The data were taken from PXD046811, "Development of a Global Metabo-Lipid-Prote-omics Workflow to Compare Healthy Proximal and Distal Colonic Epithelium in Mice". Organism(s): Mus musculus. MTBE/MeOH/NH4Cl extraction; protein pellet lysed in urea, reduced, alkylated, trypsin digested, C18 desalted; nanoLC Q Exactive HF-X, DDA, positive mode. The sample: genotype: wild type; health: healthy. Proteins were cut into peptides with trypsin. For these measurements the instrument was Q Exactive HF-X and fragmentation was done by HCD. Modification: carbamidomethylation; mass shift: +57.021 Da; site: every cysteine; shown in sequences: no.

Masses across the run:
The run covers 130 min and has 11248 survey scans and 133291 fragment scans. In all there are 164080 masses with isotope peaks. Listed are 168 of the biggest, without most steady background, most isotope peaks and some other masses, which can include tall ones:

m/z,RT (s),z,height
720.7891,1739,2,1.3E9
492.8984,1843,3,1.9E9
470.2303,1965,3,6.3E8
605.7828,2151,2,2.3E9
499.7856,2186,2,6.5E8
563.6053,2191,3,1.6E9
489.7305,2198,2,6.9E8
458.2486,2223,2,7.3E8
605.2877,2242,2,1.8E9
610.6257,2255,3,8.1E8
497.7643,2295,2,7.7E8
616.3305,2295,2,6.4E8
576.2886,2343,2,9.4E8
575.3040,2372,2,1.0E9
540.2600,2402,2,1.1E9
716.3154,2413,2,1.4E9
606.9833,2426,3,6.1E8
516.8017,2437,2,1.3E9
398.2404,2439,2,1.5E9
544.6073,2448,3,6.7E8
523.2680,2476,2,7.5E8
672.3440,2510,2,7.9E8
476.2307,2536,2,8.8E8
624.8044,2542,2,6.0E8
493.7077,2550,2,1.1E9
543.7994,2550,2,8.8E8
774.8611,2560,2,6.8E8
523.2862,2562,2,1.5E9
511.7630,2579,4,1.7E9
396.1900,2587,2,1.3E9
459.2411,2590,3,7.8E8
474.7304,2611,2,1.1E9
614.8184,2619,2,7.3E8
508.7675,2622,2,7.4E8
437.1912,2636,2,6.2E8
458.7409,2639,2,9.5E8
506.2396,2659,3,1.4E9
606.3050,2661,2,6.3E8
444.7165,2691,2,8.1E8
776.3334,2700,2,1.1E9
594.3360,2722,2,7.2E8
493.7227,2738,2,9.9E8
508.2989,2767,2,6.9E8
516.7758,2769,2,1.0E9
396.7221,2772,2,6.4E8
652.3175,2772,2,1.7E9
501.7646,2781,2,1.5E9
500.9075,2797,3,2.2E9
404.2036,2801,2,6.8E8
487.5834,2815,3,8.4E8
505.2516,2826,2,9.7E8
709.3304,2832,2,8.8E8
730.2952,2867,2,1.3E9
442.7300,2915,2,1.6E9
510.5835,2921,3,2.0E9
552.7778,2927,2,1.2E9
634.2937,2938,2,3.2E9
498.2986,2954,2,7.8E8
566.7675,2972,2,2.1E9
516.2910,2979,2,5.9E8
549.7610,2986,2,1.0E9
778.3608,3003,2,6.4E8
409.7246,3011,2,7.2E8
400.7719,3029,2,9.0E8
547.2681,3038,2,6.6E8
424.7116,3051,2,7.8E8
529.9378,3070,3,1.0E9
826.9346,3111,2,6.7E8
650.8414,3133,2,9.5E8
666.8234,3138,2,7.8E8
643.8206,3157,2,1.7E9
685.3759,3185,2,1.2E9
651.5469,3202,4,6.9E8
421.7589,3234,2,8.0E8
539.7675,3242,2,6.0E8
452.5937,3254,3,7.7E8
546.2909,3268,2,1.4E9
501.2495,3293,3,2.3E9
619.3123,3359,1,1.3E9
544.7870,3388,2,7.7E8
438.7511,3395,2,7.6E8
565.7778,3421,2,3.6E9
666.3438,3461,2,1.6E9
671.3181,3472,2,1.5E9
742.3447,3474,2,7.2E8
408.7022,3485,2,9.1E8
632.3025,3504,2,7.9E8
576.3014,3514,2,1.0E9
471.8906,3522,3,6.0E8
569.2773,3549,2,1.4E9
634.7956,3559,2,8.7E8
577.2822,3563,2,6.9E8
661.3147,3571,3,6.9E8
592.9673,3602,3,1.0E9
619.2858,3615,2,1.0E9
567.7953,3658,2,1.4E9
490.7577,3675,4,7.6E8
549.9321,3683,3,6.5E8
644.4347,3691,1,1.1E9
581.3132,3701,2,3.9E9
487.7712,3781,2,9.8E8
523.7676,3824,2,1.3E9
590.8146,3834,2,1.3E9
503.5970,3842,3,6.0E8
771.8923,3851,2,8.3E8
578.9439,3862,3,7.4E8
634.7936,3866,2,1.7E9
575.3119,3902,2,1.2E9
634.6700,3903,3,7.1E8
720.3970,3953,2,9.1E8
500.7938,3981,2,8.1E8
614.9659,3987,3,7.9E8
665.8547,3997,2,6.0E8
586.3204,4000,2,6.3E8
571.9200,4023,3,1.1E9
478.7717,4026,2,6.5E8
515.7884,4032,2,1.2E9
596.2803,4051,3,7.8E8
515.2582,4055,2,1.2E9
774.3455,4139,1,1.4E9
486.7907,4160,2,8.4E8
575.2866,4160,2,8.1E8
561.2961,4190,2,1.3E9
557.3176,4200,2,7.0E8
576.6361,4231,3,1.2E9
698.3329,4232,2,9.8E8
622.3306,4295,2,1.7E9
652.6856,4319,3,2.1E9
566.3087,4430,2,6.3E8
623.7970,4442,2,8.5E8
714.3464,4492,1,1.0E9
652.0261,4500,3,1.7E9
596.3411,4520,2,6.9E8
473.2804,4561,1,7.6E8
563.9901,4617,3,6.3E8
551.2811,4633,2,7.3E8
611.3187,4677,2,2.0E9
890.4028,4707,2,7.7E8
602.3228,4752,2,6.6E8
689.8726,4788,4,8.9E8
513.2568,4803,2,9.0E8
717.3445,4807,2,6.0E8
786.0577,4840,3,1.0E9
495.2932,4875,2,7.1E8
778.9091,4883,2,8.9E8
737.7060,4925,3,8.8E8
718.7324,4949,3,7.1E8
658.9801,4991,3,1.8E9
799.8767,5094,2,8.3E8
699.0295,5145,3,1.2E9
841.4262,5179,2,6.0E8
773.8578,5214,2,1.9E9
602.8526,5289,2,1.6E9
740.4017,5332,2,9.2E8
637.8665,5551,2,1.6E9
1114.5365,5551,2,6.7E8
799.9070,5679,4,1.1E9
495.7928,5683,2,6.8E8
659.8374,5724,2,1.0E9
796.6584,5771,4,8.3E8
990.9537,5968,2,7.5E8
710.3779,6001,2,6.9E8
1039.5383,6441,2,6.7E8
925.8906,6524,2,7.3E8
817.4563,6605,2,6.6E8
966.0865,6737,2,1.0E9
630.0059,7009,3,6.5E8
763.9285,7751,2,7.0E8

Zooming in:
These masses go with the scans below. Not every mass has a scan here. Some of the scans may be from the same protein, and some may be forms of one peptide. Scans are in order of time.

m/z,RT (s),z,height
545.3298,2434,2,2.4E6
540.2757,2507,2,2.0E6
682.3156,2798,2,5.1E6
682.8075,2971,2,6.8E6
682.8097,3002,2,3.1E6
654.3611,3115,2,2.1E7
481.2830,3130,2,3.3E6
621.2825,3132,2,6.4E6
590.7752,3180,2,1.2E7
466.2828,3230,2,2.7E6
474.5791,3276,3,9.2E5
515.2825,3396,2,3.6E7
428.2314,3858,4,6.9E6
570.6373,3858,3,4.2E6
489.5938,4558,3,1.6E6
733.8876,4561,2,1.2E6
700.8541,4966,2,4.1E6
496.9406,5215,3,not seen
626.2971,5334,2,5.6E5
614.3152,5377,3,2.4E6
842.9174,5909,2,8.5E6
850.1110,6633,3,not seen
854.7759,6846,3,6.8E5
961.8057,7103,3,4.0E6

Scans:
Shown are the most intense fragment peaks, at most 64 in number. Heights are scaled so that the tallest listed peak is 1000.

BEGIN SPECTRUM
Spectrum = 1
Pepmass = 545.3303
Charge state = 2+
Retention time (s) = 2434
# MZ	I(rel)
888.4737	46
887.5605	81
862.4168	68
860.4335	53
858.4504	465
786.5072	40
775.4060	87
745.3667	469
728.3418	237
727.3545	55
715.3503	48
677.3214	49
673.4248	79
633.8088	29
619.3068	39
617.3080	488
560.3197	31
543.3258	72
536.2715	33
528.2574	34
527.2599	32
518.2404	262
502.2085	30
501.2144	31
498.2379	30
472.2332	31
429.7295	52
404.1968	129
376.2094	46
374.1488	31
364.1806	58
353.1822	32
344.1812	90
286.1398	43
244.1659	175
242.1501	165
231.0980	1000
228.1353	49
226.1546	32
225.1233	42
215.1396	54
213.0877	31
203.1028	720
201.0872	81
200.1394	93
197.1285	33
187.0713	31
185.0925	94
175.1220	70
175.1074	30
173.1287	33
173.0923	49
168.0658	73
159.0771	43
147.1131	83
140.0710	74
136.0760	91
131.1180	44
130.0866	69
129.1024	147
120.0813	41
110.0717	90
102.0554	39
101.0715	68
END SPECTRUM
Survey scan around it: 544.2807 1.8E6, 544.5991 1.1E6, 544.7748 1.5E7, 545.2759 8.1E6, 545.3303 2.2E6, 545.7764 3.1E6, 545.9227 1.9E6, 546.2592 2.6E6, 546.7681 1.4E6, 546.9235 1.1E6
Identified fragments: 102.0554 -> imm. E, 129.1024 -> y1-18, 130.0866 -> y1-17, 147.1131 -> y1, 175.1074 -> a2, 185.0925 -> b2-18, 203.1028 -> b2, 286.1398 -> b3-18, 673.4248 -> y6, 786.5072 -> y7, 887.5605 -> y8
Potential peptides:
1. TTTIAVEVKK (0.90)

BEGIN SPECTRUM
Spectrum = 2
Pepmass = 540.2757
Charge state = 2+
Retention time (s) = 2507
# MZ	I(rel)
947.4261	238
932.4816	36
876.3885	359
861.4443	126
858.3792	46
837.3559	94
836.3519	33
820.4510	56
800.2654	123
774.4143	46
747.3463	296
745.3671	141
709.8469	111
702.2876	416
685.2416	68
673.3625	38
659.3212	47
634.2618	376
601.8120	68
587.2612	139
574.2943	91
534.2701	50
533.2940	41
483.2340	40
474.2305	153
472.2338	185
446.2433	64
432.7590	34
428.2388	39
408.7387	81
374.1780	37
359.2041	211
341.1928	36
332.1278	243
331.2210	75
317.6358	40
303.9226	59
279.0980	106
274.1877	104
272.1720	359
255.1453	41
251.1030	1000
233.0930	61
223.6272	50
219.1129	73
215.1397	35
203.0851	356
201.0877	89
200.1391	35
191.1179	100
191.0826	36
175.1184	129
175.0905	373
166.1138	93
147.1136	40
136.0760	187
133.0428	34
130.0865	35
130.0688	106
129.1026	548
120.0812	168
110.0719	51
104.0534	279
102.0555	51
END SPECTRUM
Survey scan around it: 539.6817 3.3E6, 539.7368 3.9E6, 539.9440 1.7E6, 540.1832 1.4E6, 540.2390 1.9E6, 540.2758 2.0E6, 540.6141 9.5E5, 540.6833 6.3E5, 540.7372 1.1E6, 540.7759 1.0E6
Identified fragments: 120.0812 -> imm. F, 175.1184 -> y1, 191.1179 -> a2, 219.1129 -> b2, 274.1877 -> y2, 574.2943 -> y5, 673.3625 -> y6, 774.4143 -> y7, 861.4443 -> y8, 932.4816 -> y9
Potential peptides:
1. FASTVQGDVR (0.90)
Probable second peptide in the scan: MAELCDSPR [z=2] - 203.0851 -> b2, 272.1720 -> y2, 332.1278 -> b3, 359.2041 -> y3, 474.2305 -> y4, 634.2618 -> y5, 747.3463 -> y6, 876.3885 -> y7, 947.4261 -> y8

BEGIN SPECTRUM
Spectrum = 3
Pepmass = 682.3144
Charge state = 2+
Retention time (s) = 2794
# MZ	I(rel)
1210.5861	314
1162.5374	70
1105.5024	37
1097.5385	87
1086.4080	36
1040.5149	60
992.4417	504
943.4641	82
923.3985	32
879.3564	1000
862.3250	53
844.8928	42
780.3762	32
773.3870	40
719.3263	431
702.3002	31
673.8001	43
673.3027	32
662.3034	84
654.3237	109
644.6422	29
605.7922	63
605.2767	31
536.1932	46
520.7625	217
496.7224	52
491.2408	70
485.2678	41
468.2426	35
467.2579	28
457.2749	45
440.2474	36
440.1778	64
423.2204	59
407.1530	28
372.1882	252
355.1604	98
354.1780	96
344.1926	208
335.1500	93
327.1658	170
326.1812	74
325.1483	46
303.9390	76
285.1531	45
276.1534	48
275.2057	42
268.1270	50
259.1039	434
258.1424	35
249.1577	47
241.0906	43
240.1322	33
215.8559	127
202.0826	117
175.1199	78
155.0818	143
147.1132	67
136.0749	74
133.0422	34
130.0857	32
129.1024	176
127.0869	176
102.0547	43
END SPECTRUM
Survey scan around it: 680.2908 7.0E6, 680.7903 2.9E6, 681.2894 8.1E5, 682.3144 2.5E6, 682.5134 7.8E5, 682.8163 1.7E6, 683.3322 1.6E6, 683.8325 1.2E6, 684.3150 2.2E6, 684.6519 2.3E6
Identified fragments: 133.0422 -> imm. C(cam), 175.1199 -> y1, 202.0826 -> b2, 241.0906 -> b3-18, 259.1039 -> b3, 335.1500 -> y2, 344.1926 -> a4, 354.1780 -> b4-18, 355.1604 -> b4-17, 372.1882 -> b4, 440.1778 -> y8^2, 457.2749 -> a5, 467.2579 -> b5-18, 468.2426 -> b5-17, 485.2678 -> b5, 491.2408 -> y4, 496.7224 -> y9^2, 605.2767 -> y5, 662.3034 -> y6, 673.3027 -> precursor-18^2, 673.8001 -> precursor-17^2, 702.3002 -> y7-17, 719.3263 -> y7, 862.3250 -> y8-17, 879.3564 -> y8, 992.4417 -> y9, 1162.5374 -> y11
Potential peptides:
1. SNGLICGGNGVCR (0.99)

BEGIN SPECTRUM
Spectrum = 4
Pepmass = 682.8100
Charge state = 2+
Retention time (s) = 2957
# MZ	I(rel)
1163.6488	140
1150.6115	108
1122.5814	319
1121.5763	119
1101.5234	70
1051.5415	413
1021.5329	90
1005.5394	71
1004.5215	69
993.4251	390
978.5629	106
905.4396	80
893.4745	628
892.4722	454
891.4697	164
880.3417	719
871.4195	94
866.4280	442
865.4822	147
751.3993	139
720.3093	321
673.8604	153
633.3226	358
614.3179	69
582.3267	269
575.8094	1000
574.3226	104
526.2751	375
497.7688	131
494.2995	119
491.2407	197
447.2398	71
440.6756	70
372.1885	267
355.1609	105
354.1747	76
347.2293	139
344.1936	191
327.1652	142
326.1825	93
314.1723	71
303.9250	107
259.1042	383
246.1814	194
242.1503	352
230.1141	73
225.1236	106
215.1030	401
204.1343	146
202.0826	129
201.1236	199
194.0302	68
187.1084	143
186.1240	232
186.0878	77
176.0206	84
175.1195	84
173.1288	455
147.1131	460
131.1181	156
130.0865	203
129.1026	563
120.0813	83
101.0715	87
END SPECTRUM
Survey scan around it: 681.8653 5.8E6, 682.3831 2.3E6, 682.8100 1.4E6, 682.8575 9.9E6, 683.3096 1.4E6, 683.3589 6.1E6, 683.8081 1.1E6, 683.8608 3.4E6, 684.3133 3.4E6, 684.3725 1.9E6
Relative to scan 3, this peptide measures about 0.99 Da heavier. Shared peaks include that scan's b2, b3, b4, y1 and y4. Moved by the same mass, divided by the ion's charge: scan 3's y7 to 720.3093, y8 to 880.3417, y8^2 to 440.6756, y9 to 993.4251.
Identified fragments: 175.1195 -> y1, 202.0826 -> b2, 259.1042 -> b3, 344.1936 -> a4, 354.1747 -> b4-18, 355.1609 -> b4-17, 372.1885 -> b4, 440.6756 -> y8^2, 491.2407 -> y4, 720.3093 -> y7, 880.3417 -> y8, 993.4251 -> y9
Potential peptides:
1. SNGLICGGN[+0.9840]GVCR (0.95)

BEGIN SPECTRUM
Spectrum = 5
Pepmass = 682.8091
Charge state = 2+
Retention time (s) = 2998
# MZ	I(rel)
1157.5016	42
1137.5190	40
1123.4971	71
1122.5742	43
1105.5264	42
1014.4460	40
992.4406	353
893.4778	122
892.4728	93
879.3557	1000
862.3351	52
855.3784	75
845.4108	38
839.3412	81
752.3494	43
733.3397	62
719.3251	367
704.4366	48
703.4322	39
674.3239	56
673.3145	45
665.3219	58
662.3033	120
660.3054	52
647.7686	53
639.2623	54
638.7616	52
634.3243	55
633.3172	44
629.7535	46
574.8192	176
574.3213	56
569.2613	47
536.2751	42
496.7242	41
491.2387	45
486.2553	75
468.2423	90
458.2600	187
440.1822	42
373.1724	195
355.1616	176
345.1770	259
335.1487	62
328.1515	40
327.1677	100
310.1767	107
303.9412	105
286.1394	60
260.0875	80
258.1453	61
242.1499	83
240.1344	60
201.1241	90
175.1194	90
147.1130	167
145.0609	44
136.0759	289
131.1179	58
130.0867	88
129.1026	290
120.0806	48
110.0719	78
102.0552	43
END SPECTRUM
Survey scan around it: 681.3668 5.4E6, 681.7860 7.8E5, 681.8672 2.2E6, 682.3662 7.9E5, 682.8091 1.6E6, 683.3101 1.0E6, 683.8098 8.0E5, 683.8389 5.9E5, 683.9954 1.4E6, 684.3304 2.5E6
Compared with scan 3, the neutral mass is about 0.99 Da heavier. Shared peaks include that scan's y2, y4, y6, y7, y8, y8^2, y9 and y9^2. Shifted by that mass: that scan's b3 to 260.0875, b4 to 373.1724, b5 to 486.2553.
Identified fragments: 175.1194 -> y1, 260.0875 -> b3, 286.1394 -> int(N[+0.9840]GL), 335.1487 -> y2, 345.1770 -> a4, 355.1616 -> b4-18, 373.1724 -> b4, 440.1822 -> y8^2, 458.2600 -> a5, 468.2423 -> b5-18, 486.2553 -> b5, 491.2387 -> y4, 496.7242 -> y9^2, 662.3033 -> y6, 719.3251 -> y7, 862.3351 -> y8-17, 879.3557 -> y8, 992.4406 -> y9, 1105.5264 -> y10
Potential peptides:
1. SN[+0.9840]GLICGGNGVCR (0.98)

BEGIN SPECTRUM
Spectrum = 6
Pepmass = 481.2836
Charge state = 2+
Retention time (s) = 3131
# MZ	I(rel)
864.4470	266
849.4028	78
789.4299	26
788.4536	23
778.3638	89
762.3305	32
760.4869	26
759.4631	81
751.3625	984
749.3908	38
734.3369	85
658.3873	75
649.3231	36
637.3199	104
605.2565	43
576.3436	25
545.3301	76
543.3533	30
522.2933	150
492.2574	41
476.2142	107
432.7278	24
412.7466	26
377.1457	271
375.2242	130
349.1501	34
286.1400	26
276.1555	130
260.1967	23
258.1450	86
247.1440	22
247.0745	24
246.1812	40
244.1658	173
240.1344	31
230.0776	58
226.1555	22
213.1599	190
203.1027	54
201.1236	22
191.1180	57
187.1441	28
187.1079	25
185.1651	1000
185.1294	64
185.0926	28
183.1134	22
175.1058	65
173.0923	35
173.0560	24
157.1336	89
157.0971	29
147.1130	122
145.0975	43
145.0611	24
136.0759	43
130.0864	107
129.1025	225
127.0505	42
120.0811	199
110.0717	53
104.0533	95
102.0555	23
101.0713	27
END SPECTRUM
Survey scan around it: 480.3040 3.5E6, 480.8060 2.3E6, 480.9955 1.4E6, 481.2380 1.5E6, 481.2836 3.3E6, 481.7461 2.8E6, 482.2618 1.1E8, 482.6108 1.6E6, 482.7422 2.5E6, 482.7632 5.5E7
Against scan 1, the neutral mass is about 128.09 Da lighter. Recurring here: scan 1's b2 and y1. Shifted by that mass: scan 1's y6 to 545.3301 (y5 here), y8 to 759.4631 (y7 here).
Identified fragments: 102.0555 -> imm. E, 129.1025 -> y1-18, 130.0864 -> y1-17, 147.1130 -> y1, 175.1058 -> a2, 185.0926 -> b2-18, 203.1027 -> b2, 246.1812 -> y2, 276.1555 -> a3, 286.1400 -> b3-18, 375.2242 -> y3, 545.3301 -> y5, 759.4631 -> y7
Potential peptides:
1. TTTIAVEVK (0.90)
Probable second peptide in the scan: VINDFVEK [z=2] - 213.1599 -> b2, 522.2933 -> y4, 637.3199 -> y5, 751.3625 -> y6, 864.4470 -> y7

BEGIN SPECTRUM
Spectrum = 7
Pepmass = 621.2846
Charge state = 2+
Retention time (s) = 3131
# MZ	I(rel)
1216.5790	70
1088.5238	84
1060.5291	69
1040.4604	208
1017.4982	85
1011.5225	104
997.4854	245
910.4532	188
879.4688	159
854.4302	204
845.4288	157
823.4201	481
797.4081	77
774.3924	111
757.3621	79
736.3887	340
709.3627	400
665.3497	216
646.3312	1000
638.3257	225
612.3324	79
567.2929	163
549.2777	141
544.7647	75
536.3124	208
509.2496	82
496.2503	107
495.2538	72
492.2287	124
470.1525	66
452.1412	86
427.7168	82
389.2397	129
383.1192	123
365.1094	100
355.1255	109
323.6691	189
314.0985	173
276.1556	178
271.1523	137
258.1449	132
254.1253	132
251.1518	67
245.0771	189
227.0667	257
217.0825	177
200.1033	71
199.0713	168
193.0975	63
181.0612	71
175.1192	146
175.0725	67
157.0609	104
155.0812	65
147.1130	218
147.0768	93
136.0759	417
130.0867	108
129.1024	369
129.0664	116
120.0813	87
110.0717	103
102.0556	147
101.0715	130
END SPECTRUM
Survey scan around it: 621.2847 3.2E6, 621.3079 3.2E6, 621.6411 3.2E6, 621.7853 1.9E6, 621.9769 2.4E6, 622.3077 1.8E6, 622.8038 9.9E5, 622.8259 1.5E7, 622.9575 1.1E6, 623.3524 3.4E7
Identified fragments: 102.0556 -> a1, 120.0813 -> imm. F, 129.1024 -> y1-18, 130.0867 -> y1-17, 147.1130 -> y1, 217.0825 -> a2, 227.0667 -> b2-18, 245.0771 -> b2, 258.1449 -> y2-18, 276.1556 -> y2, 314.0985 -> b3-18, 389.2397 -> y3, 536.3124 -> y4, 665.3497 -> y5, 736.3887 -> y6, 823.4201 -> y7, 910.4532 -> y8, 997.4854 -> y9
Potential peptides:
1. EDSSSAEFLEK (0.90)

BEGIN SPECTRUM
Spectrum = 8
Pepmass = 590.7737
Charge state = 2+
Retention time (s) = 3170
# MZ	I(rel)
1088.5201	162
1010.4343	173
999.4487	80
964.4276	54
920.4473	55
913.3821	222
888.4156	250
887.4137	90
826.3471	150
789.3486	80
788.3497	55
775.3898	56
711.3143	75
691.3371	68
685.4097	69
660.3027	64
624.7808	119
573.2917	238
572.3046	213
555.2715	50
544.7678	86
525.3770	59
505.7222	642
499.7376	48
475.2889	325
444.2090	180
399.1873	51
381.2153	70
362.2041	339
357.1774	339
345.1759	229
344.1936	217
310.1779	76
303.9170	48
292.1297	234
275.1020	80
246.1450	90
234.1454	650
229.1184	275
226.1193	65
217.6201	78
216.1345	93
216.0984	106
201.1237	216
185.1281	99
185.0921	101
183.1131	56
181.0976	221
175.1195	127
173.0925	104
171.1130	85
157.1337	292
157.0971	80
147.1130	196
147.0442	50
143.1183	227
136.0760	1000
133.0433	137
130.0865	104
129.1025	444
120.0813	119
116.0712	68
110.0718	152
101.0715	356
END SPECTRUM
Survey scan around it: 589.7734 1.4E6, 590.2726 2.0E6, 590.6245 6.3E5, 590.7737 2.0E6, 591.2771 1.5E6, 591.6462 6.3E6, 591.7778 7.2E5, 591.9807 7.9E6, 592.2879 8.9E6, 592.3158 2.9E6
Identified fragments: 120.0813 -> imm. F, 143.1183 -> a2, 171.1130 -> b2, 175.1195 -> y1, 505.7222 -> y9^2, 711.3143 -> y6, 788.3497 -> b8, 826.3471 -> y7, 913.3821 -> y8, 1010.4343 -> y9
Potential peptides:
1. AVPSDGNFSMR (0.99)
Probable second peptide in the scan: KAIVICPTDEDLKDR [z=3] - 525.3770 -> b5, 685.4097 -> b6, 775.3898 -> y6, 1088.5201 -> y9

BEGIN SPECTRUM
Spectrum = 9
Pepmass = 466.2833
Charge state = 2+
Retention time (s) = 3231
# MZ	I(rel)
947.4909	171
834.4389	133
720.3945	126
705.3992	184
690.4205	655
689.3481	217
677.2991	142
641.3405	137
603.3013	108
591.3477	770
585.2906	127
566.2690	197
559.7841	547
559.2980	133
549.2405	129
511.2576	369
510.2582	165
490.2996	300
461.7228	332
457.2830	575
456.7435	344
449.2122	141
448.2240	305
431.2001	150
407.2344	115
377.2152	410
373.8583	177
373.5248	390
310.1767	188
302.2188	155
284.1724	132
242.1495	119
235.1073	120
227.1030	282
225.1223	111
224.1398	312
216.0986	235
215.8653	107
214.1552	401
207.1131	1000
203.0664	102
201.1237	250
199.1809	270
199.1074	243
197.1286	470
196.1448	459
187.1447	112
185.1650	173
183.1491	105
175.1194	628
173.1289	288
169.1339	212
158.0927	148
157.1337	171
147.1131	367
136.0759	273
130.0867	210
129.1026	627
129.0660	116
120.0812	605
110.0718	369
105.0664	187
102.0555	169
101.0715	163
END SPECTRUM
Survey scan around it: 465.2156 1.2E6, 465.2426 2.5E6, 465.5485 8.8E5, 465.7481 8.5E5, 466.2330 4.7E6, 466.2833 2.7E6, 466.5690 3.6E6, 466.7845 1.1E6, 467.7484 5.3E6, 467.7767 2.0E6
Identified fragments: 101.0715 -> a1, 158.0927 -> y1-17, 175.1194 -> y1, 214.1552 -> a2, 224.1398 -> b2-18, 225.1223 -> b2-17, 242.1495 -> b2, 377.2152 -> y3, 457.2830 -> precursor-18^2, 490.2996 -> y4, 591.3477 -> y5, 690.4205 -> y6
Potential peptides:
1. QLVTITTR (0.99)

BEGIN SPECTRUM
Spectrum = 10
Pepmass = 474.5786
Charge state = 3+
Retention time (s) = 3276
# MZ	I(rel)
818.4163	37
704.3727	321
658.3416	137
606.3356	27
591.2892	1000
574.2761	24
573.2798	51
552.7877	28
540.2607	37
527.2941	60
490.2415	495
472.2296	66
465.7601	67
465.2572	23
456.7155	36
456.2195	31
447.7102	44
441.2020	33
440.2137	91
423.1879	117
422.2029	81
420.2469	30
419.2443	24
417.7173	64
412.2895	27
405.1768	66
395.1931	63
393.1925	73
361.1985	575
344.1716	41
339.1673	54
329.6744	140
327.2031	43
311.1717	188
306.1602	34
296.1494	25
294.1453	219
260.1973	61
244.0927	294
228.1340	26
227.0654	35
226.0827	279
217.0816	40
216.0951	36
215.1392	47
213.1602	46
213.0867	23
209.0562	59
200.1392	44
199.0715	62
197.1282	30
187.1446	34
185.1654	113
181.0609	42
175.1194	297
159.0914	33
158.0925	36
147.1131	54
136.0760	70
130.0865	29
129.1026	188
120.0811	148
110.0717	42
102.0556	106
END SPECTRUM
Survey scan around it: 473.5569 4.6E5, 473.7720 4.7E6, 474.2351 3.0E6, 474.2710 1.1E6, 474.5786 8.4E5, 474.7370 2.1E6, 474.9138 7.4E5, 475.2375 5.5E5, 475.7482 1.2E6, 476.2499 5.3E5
Identified fragments: 120.0811 -> imm. F, 158.0925 -> y1-17, 175.1194 -> y1, 306.1602 -> y2, 393.1925 -> y3, 412.2895 -> b4, 540.2607 -> y4
Potential peptides:
1. LKAVPSDGNFSMR (0.90)

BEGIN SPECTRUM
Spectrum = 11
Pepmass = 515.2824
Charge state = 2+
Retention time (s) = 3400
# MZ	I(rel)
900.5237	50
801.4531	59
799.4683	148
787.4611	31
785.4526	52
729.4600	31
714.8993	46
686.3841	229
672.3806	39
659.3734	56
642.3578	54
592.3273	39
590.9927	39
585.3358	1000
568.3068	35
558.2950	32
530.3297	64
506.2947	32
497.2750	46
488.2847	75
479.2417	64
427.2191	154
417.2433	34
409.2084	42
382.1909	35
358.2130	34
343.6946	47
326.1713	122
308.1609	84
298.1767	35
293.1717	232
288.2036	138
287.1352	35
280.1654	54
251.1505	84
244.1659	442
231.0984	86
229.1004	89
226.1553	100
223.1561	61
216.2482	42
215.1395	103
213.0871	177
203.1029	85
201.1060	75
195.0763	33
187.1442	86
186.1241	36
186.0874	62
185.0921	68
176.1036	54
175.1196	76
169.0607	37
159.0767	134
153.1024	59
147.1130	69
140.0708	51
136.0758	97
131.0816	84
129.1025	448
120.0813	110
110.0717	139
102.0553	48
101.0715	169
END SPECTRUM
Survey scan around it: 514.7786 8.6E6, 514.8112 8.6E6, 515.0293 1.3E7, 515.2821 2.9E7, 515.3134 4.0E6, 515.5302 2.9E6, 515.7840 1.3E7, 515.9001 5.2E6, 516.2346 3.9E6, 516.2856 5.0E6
Identified fragments: 102.0553 -> a1, 175.1196 -> y1, 187.1442 -> int(TL-28), 203.1029 -> a2, 213.0871 -> b2-18, 215.1395 -> int(TL), 231.0984 -> b2, 288.2036 -> y2, 293.1717 -> y5^2, 326.1713 -> b3-18, 343.6946 -> y6^2, 417.2433 -> y3, 427.2191 -> b4-18, 488.2847 -> y4, 568.3068 -> y5-17, 585.3358 -> y5, 686.3841 -> y6, 799.4683 -> y7, 900.5237 -> y8
Potential peptides:
1. ETLTPAELR (0.99)

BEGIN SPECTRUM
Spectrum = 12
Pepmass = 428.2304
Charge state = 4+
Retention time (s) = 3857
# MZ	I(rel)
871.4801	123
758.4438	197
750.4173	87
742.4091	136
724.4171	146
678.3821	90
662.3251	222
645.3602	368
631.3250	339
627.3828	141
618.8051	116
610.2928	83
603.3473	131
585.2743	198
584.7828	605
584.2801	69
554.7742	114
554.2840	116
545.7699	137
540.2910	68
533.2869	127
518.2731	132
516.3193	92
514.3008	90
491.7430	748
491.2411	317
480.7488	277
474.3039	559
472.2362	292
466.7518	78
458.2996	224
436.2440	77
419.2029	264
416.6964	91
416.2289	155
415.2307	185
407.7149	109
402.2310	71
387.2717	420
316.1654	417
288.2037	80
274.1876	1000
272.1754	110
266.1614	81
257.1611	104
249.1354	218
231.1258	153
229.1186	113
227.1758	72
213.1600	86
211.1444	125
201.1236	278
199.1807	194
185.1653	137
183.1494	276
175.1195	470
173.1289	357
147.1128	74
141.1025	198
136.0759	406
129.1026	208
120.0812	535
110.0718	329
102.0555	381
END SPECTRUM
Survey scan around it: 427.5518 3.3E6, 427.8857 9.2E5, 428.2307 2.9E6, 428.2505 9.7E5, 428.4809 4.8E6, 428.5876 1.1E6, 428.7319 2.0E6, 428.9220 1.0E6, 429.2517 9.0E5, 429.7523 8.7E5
Identified fragments: 102.0555 -> imm. E, 110.0718 -> imm. H, 120.0812 -> imm. F, 175.1195 -> y1, 249.1354 -> b2-17, 257.1611 -> y2-17, 266.1614 -> b2, 274.1876 -> y2, 387.2717 -> y3, 407.7149 -> b7-17^2, 416.2289 -> b7^2, 472.2362 -> b8-17^2, 474.3039 -> y4, 480.7488 -> b8^2, 545.7699 -> b9-17^2, 554.2840 -> b9^2, 603.3473 -> y5, 610.2928 -> b10-17^2, 618.8051 -> b10^2, 662.3251 -> b11^2, 750.4173 -> y6
Potential peptides:
1. KHVELSHEFESLVR (0.99)

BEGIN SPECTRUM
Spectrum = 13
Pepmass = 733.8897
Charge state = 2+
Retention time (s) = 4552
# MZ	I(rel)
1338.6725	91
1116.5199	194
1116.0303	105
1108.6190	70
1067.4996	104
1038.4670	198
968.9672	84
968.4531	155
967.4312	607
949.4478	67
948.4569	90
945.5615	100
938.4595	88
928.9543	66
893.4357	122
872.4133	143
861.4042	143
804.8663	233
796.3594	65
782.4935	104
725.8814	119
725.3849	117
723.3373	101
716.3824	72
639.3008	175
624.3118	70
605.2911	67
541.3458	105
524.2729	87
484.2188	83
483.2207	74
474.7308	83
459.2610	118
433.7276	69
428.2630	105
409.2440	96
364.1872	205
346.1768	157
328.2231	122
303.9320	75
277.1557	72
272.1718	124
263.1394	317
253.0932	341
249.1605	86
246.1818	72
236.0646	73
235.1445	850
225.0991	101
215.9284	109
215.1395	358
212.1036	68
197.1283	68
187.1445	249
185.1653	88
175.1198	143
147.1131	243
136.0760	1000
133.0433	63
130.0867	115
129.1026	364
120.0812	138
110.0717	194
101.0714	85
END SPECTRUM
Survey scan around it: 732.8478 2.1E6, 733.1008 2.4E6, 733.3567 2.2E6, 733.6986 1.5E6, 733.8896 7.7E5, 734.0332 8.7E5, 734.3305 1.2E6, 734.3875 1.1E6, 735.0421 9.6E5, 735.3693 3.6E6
Identified fragments: 101.0714 -> imm. Q, 136.0760 -> imm. Y, 175.1198 -> y1, 272.1718 -> y2, 428.2630 -> y4, 541.3458 -> y5, 725.3849 -> precursor-17^2, 725.8814 -> precursor-17^2 isotope, 782.4935 -> y7, 945.5615 -> y8, 1108.6190 -> y9, 1338.6725 -> y11
Potential peptides:
1. KDDYYQILGVPR (0.95)

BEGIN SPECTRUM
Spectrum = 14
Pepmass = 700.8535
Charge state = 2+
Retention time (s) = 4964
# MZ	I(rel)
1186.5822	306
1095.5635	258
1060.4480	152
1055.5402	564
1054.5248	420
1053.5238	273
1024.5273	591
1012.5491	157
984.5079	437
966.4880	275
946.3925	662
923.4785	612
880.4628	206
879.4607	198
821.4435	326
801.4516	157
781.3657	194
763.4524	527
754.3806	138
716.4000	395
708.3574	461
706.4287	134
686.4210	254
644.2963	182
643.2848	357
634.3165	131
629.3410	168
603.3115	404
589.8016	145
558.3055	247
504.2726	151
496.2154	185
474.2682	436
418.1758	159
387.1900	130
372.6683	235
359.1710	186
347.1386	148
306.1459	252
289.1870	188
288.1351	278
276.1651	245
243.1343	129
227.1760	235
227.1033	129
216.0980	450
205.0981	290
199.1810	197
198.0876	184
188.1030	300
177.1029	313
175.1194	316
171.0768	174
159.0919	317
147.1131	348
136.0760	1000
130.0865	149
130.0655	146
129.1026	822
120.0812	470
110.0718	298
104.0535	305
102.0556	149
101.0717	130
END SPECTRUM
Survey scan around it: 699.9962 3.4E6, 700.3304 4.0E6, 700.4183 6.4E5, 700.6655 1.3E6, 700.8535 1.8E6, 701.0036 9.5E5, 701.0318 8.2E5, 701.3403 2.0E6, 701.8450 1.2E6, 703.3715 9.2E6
Identified fragments: 120.0812 -> imm. F, 175.1194 -> y1, 177.1029 -> a2, 205.0981 -> b2, 276.1651 -> y2, 288.1351 -> b3-18, 306.1459 -> b3, 359.1710 -> b4-18, 589.8016 -> y11-18^2, 706.4287 -> y6, 763.4524 -> y7, 923.4785 -> y8, 1024.5273 -> y9, 1095.5635 -> y10
Potential peptides:
1. GFTATCGGFLITR (0.99)
Probable second peptide in the scan: NTMAYIGFVEEK [z=2] - 147.1131 -> y1, 216.0980 -> b2, 347.1386 -> b3, 418.1758 -> b4, 708.3574 -> y6, 821.4435 -> y7, 984.5079 -> y8, 1055.5402 -> y9, 1186.5822 -> y10

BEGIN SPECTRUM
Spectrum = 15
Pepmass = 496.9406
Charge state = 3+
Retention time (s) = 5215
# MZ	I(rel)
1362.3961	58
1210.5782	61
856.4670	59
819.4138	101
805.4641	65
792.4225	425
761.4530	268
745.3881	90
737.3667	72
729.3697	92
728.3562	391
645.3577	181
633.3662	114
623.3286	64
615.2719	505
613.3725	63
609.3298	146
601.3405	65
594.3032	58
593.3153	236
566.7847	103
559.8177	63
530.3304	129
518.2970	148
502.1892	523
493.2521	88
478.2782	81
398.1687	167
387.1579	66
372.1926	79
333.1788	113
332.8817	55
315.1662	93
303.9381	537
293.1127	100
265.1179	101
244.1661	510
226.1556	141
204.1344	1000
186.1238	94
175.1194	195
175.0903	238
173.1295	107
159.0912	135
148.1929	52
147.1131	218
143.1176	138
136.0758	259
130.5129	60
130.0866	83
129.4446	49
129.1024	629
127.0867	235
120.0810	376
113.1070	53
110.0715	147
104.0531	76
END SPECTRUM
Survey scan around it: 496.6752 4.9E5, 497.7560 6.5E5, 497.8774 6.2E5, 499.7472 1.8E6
Identified fragments: 120.0810 -> imm. F, 129.1024 -> y1-18, 130.0866 -> y1-17, 147.1131 -> y1, 226.1556 -> y2-18, 244.1661 -> y2, 387.1579 -> b3, 493.2521 -> b8^2, 502.1892 -> b4, 518.2970 -> int(IKEF), 566.7847 -> b9^2, 615.2719 -> b5, 623.3286 -> b10^2, 633.3662 -> y5, 728.3562 -> b6, 761.4530 -> y6
Potential peptides:
1. RDDDIIKEFLPK (0.99)

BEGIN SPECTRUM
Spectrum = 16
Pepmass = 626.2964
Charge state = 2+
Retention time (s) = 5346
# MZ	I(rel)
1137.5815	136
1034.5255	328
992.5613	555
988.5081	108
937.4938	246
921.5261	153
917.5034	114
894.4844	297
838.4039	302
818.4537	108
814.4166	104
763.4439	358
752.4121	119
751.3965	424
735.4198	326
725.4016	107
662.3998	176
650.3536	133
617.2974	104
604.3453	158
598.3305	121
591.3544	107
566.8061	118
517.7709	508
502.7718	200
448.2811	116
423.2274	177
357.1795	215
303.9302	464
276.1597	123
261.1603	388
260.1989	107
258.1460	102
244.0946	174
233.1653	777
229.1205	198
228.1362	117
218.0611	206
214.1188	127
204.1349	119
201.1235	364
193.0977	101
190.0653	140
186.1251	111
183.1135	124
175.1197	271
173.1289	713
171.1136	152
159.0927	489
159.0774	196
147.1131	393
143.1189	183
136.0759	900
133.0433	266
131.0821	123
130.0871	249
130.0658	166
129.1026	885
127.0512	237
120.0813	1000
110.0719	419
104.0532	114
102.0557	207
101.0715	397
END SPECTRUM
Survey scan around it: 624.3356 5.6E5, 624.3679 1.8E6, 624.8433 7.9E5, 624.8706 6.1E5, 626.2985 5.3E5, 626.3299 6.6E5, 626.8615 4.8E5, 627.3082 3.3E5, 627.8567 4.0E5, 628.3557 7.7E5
Identified fragments: 102.0557 -> imm. E, 120.0813 -> imm. F, 129.1026 -> y1-18, 130.0871 -> y1-17, 133.0433 -> a1, 147.1131 -> y1, 159.0927 -> imm. W, 190.0653 -> a2, 218.0611 -> b2, 258.1460 -> y2-18, 276.1597 -> y2, 423.2274 -> y3, 517.7709 -> y8^2, 617.2974 -> precursor-18^2, 650.3536 -> y5, 751.3965 -> y6, 937.4938 -> y7, 1034.5255 -> y8
Potential peptides:
1. CGPWTNLFEK (0.99)

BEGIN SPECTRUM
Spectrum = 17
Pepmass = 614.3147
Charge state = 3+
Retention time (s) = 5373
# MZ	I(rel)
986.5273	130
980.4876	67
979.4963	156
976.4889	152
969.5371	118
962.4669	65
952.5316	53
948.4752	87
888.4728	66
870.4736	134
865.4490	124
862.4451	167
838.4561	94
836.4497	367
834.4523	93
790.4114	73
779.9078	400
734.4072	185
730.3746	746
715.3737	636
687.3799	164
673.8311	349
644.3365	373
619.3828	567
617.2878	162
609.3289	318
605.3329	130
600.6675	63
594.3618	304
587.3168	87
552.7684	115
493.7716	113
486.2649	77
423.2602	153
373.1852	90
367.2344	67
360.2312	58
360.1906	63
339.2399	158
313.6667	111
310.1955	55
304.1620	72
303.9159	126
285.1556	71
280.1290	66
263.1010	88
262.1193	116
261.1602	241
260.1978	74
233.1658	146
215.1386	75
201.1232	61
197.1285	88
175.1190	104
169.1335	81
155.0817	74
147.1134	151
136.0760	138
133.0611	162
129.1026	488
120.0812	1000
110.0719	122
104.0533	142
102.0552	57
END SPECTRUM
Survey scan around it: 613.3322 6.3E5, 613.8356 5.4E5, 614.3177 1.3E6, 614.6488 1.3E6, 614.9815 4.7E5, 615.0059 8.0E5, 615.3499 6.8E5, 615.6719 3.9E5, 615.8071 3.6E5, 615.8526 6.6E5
Identified fragments: 104.0533 -> imm. M, 120.0812 -> imm. F, 129.1026 -> y1-18, 136.0760 -> imm. Y, 147.1134 -> y1, 169.1335 -> int(PV-28), 197.1285 -> int(PV), 215.1386 -> int(LT), 260.1978 -> y2, 262.1193 -> int(FN), 285.1556 -> b5-18^2, 310.1955 -> y5^2, 313.6667 -> b6-18^2, 360.1906 -> int(PVY), 373.1852 -> b3, 423.2602 -> y3, 486.2649 -> b4, 587.3168 -> b5, 619.3828 -> y5, 644.3365 -> b6, 687.3799 -> a7, 715.3737 -> b7, 734.4072 -> y6, 834.4523 -> a8, 862.4451 -> b8, 865.4490 -> y7, 962.4669 -> y8-17, 976.4889 -> b9, 979.4963 -> y8
Potential peptides:
1. RTDLTGAFNMDPVYLK (0.99)

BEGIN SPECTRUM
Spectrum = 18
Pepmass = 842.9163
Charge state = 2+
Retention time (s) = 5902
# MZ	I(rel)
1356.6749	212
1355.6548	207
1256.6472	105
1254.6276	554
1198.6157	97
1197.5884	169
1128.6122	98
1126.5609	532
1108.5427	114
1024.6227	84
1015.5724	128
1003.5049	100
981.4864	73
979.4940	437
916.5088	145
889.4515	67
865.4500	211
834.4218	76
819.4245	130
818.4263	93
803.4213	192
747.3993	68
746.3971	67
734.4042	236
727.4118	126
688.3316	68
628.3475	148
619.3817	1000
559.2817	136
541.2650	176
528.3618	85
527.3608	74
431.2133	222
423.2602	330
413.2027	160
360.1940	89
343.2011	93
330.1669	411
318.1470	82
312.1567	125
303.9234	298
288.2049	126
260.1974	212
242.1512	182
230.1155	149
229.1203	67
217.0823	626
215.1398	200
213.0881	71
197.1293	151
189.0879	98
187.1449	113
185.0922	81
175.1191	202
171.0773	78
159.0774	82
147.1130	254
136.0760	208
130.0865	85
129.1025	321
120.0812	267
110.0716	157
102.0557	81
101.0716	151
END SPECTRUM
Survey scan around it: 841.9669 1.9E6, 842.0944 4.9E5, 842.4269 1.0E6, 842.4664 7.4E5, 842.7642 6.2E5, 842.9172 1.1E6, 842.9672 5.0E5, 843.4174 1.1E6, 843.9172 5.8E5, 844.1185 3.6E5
Against scan 17, this peptide measures about 156.10 Da lighter. Recurring here: that scan's y1, y2, y3, y5, y6, y7 and y8. Shifted by that mass: that scan's b3 to 217.0823 (b2 here), b4 to 330.1669 (b3 here), b5 to 431.2133 (b4 here).
Identified fragments: 120.0812 -> imm. F, 129.1025 -> y1-18, 130.0865 -> y1-17, 136.0760 -> imm. Y, 147.1130 -> y1, 159.0774 -> int(TG), 185.0922 -> int(DP-28), 187.1449 -> int(LT-28), 189.0879 -> a2, 197.1293 -> int(PV), 213.0881 -> int(DP), 215.1398 -> int(LT), 217.0823 -> b2, 229.1203 -> int(DL), 230.1155 -> int(TGA), 260.1974 -> y2, 312.1567 -> b3-18, 330.1669 -> b3, 360.1940 -> int(PVY), 413.2027 -> b4-18, 423.2602 -> y3, 431.2133 -> b4, 541.2650 -> b6-18, 619.3817 -> y5, 688.3316 -> b7-18, 734.4042 -> y6, 865.4500 -> y7, 979.4940 -> y8, 1108.5427 -> y9-18, 1126.5609 -> y9, 1197.5884 -> y10, 1254.6276 -> y11
Potential peptides:
1. TDLTGAFNMDPVYLK (0.99)

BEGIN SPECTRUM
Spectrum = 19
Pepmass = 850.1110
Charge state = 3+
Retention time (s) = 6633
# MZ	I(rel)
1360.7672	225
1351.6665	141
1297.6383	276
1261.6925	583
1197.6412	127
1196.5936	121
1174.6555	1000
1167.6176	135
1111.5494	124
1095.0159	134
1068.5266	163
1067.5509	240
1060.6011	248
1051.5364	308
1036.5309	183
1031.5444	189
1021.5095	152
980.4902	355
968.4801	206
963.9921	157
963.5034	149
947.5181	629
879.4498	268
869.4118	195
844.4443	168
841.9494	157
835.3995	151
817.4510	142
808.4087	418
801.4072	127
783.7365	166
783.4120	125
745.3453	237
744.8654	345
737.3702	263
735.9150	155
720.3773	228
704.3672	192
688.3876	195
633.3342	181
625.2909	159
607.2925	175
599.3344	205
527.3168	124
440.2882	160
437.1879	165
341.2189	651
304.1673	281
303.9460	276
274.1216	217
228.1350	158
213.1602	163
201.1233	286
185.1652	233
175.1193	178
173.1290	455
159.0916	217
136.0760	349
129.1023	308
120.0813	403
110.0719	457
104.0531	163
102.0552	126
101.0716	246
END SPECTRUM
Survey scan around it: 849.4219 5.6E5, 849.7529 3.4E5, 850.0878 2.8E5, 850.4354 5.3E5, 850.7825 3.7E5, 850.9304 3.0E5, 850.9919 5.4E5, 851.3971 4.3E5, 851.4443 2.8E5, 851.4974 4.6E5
Identified fragments: 101.0716 -> imm. Q, 102.0552 -> imm. E, 110.0719 -> imm. H, 159.0916 -> imm. W, 173.1290 -> a2, 175.1193 -> y1, 201.1233 -> b2, 341.2189 -> int(VQL), 599.3344 -> y11^2, 625.2909 -> b6, 744.8654 -> b13^2, 783.4120 -> y14-18^2, 801.4072 -> b14^2, 835.3995 -> b8-17, 947.5181 -> y9, 1060.6011 -> y10, 1351.6665 -> b12
Potential peptides:
1. TVESAHVQLAWEHISDLASSVLR (0.90)
Probable second peptide in the scan: LCYVALDFEQEMATAASSSSLEK [z=3] - 274.1216 -> b2, 437.1879 -> b3, 607.2925 -> b5, 720.3773 -> b6, 737.3702 -> y7, 808.4087 -> y8, 980.4902 -> y10

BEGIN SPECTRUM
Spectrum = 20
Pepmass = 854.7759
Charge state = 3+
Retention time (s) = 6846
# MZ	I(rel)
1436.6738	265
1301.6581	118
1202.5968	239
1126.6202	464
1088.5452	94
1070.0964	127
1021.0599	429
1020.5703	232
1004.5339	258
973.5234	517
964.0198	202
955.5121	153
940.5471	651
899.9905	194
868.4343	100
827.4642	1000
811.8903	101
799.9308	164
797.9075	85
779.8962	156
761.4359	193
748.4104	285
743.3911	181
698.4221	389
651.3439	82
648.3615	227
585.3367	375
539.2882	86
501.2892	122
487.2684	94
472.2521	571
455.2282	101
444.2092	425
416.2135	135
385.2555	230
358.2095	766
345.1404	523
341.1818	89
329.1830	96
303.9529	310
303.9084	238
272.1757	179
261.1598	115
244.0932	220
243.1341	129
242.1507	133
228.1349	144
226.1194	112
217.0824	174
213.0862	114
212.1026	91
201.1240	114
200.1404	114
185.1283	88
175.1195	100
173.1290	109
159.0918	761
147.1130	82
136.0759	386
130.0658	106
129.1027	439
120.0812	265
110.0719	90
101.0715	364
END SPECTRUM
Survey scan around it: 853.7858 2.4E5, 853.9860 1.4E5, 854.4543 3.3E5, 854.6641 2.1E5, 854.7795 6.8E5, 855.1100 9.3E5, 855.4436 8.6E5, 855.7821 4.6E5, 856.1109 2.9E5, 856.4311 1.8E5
Identified fragments: 101.0715 -> imm. Q, 120.0812 -> imm. F, 129.1027 -> y1-18, 136.0759 -> imm. Y, 147.1130 -> y1, 159.0918 -> imm. W, 185.1283 -> int(LA), 200.1404 -> int(LN-28), 212.1026 -> int(NP), 213.0862 -> int(DP), 228.1349 -> int(LN), 242.1507 -> int(IQ), 243.1341 -> int(IE), 244.0932 -> int(QD), 261.1598 -> y2, 341.1818 -> y3-17, 358.2095 -> y3, 455.2282 -> y4-17, 472.2521 -> y4, 501.2892 -> b5, 585.3367 -> y5, 648.3615 -> b6, 698.4221 -> y6, 761.4359 -> b7, 779.8962 -> y13^2, 811.8903 -> b14^2, 827.4642 -> y7, 868.4343 -> b15^2, 940.5471 -> y8, 1004.5339 -> b9, 1126.6202 -> y9, 1436.6738 -> b13
Potential peptides:
1. MKGLAFIQDPDGYWIEILNPNK (0.99)

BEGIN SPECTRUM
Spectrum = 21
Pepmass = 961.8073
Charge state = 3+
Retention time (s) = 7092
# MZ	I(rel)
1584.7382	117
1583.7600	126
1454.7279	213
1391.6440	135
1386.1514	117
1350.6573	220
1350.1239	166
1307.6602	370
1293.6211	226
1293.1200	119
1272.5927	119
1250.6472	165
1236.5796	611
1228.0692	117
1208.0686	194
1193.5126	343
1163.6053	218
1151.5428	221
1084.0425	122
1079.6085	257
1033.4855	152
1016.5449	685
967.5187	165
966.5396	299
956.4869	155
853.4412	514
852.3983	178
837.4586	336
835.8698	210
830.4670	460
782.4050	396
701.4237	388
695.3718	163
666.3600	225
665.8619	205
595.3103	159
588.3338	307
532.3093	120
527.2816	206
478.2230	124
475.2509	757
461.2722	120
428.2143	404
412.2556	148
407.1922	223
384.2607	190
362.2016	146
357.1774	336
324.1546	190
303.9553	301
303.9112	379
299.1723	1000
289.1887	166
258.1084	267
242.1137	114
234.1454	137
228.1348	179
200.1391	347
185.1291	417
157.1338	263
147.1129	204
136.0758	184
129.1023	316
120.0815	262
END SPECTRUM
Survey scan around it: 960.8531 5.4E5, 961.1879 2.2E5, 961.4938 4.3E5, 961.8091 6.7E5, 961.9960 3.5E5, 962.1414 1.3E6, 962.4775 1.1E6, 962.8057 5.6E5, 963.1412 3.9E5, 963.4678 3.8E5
Identified fragments: 120.0815 -> imm. F, 129.1023 -> y1-18, 147.1129 -> y1, 157.1338 -> a2, 185.1291 -> b2, 200.1391 -> y2-18, 228.1348 -> int(NL), 258.1084 -> int(GEA), 289.1887 -> y3, 299.1723 -> b3, 384.2607 -> a4, 412.2556 -> b4, 475.2509 -> y5, 588.3338 -> y6, 701.4237 -> y7, 830.4670 -> y8, 852.3983 -> b16-17^2, 956.4869 -> y17^2, 1016.5449 -> y9, 1163.6053 -> y10, 1208.0686 -> y21^2, 1228.0692 -> y22-17^2, 1236.5796 -> y22^2, 1250.6472 -> y11, 1293.1200 -> y23^2, 1293.6211 -> y23^2 isotope, 1307.6602 -> y12, 1350.1239 -> y24^2, 1454.7279 -> y13, 1583.7600 -> y14
Potential peptides:
1. IANLGNCNDSKLEFGSFWELIGEAAK (0.99)

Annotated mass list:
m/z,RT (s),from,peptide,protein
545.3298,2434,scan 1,TTTIAVEVKK,Hdlbp
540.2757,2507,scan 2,FASTVQGDVR,Crym
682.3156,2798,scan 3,SNGLICGGNGVCR,Itgb1
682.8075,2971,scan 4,SNGLICGGN[+0.9840]GVCR,Itgb1
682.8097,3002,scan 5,SN[+0.9840]GLICGGNGVCR,Itgb1
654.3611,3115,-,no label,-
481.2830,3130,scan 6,TTTIAVEVK,Hdlbp
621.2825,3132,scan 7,EDSSSAEFLEK,Snx1
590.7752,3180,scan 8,AVPSDGNFSMR,Ddc
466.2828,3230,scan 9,QLVTITTR,Git1
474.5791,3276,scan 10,LKAVPSDGNFSMR,Ddc
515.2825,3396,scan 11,ETLTPAELR,S100a14
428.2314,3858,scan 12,KHVELSHEFESLVR,Ddc
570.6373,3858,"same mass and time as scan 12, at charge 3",KHVELSHEFESLVR,Ddc
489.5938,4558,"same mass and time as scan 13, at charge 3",KDDYYQILGVPR,Dnaja3
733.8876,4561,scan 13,KDDYYQILGVPR,Dnaja3
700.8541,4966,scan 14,GFTATCGGFLITR,Mcpt4
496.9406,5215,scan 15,RDDDIIKEFLPK,Ldah
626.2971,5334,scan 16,CGPWTNLFEK,Ldah
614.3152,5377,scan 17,RTDLTGAFNMDPVYLK,Ddc
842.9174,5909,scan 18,TDLTGAFNMDPVYLK,Ddc
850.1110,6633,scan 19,TVESAHVQLAWEHISDLASSVLR,Ddc
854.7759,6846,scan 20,MKGLAFIQDPDGYWIEILNPNK,Glo1
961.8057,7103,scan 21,IANLGNCNDSKLEFGSFWELIGEAAK,S100a14

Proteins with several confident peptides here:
- Scans 1 and 6: 2 peptides of Vigilin (Hdlbp, Q8VDJ3). These scans cover residues 295-304 of its 1268 residues.
- Scans 8, 10, 12, 17, 18 and 19: 6 peptides of Aromatic-L-amino-acid decarboxylase (Ddc, O88533). These scans cover residues 206-218, 319-334, 380-393 and 454-476 of its 480 residues.
- Scans 11 and 21: 2 peptides of Protein S100-A14 (S100a14, Q9D2Q8). These scans cover residues 39-47 and 68-93 of its 104 residues.
- Scans 15 and 16: 2 peptides of Lipid droplet-associated hydrolase (Ldah, Q8BVA5). These scans cover residues 28-37 and 252-263 of its 326 residues.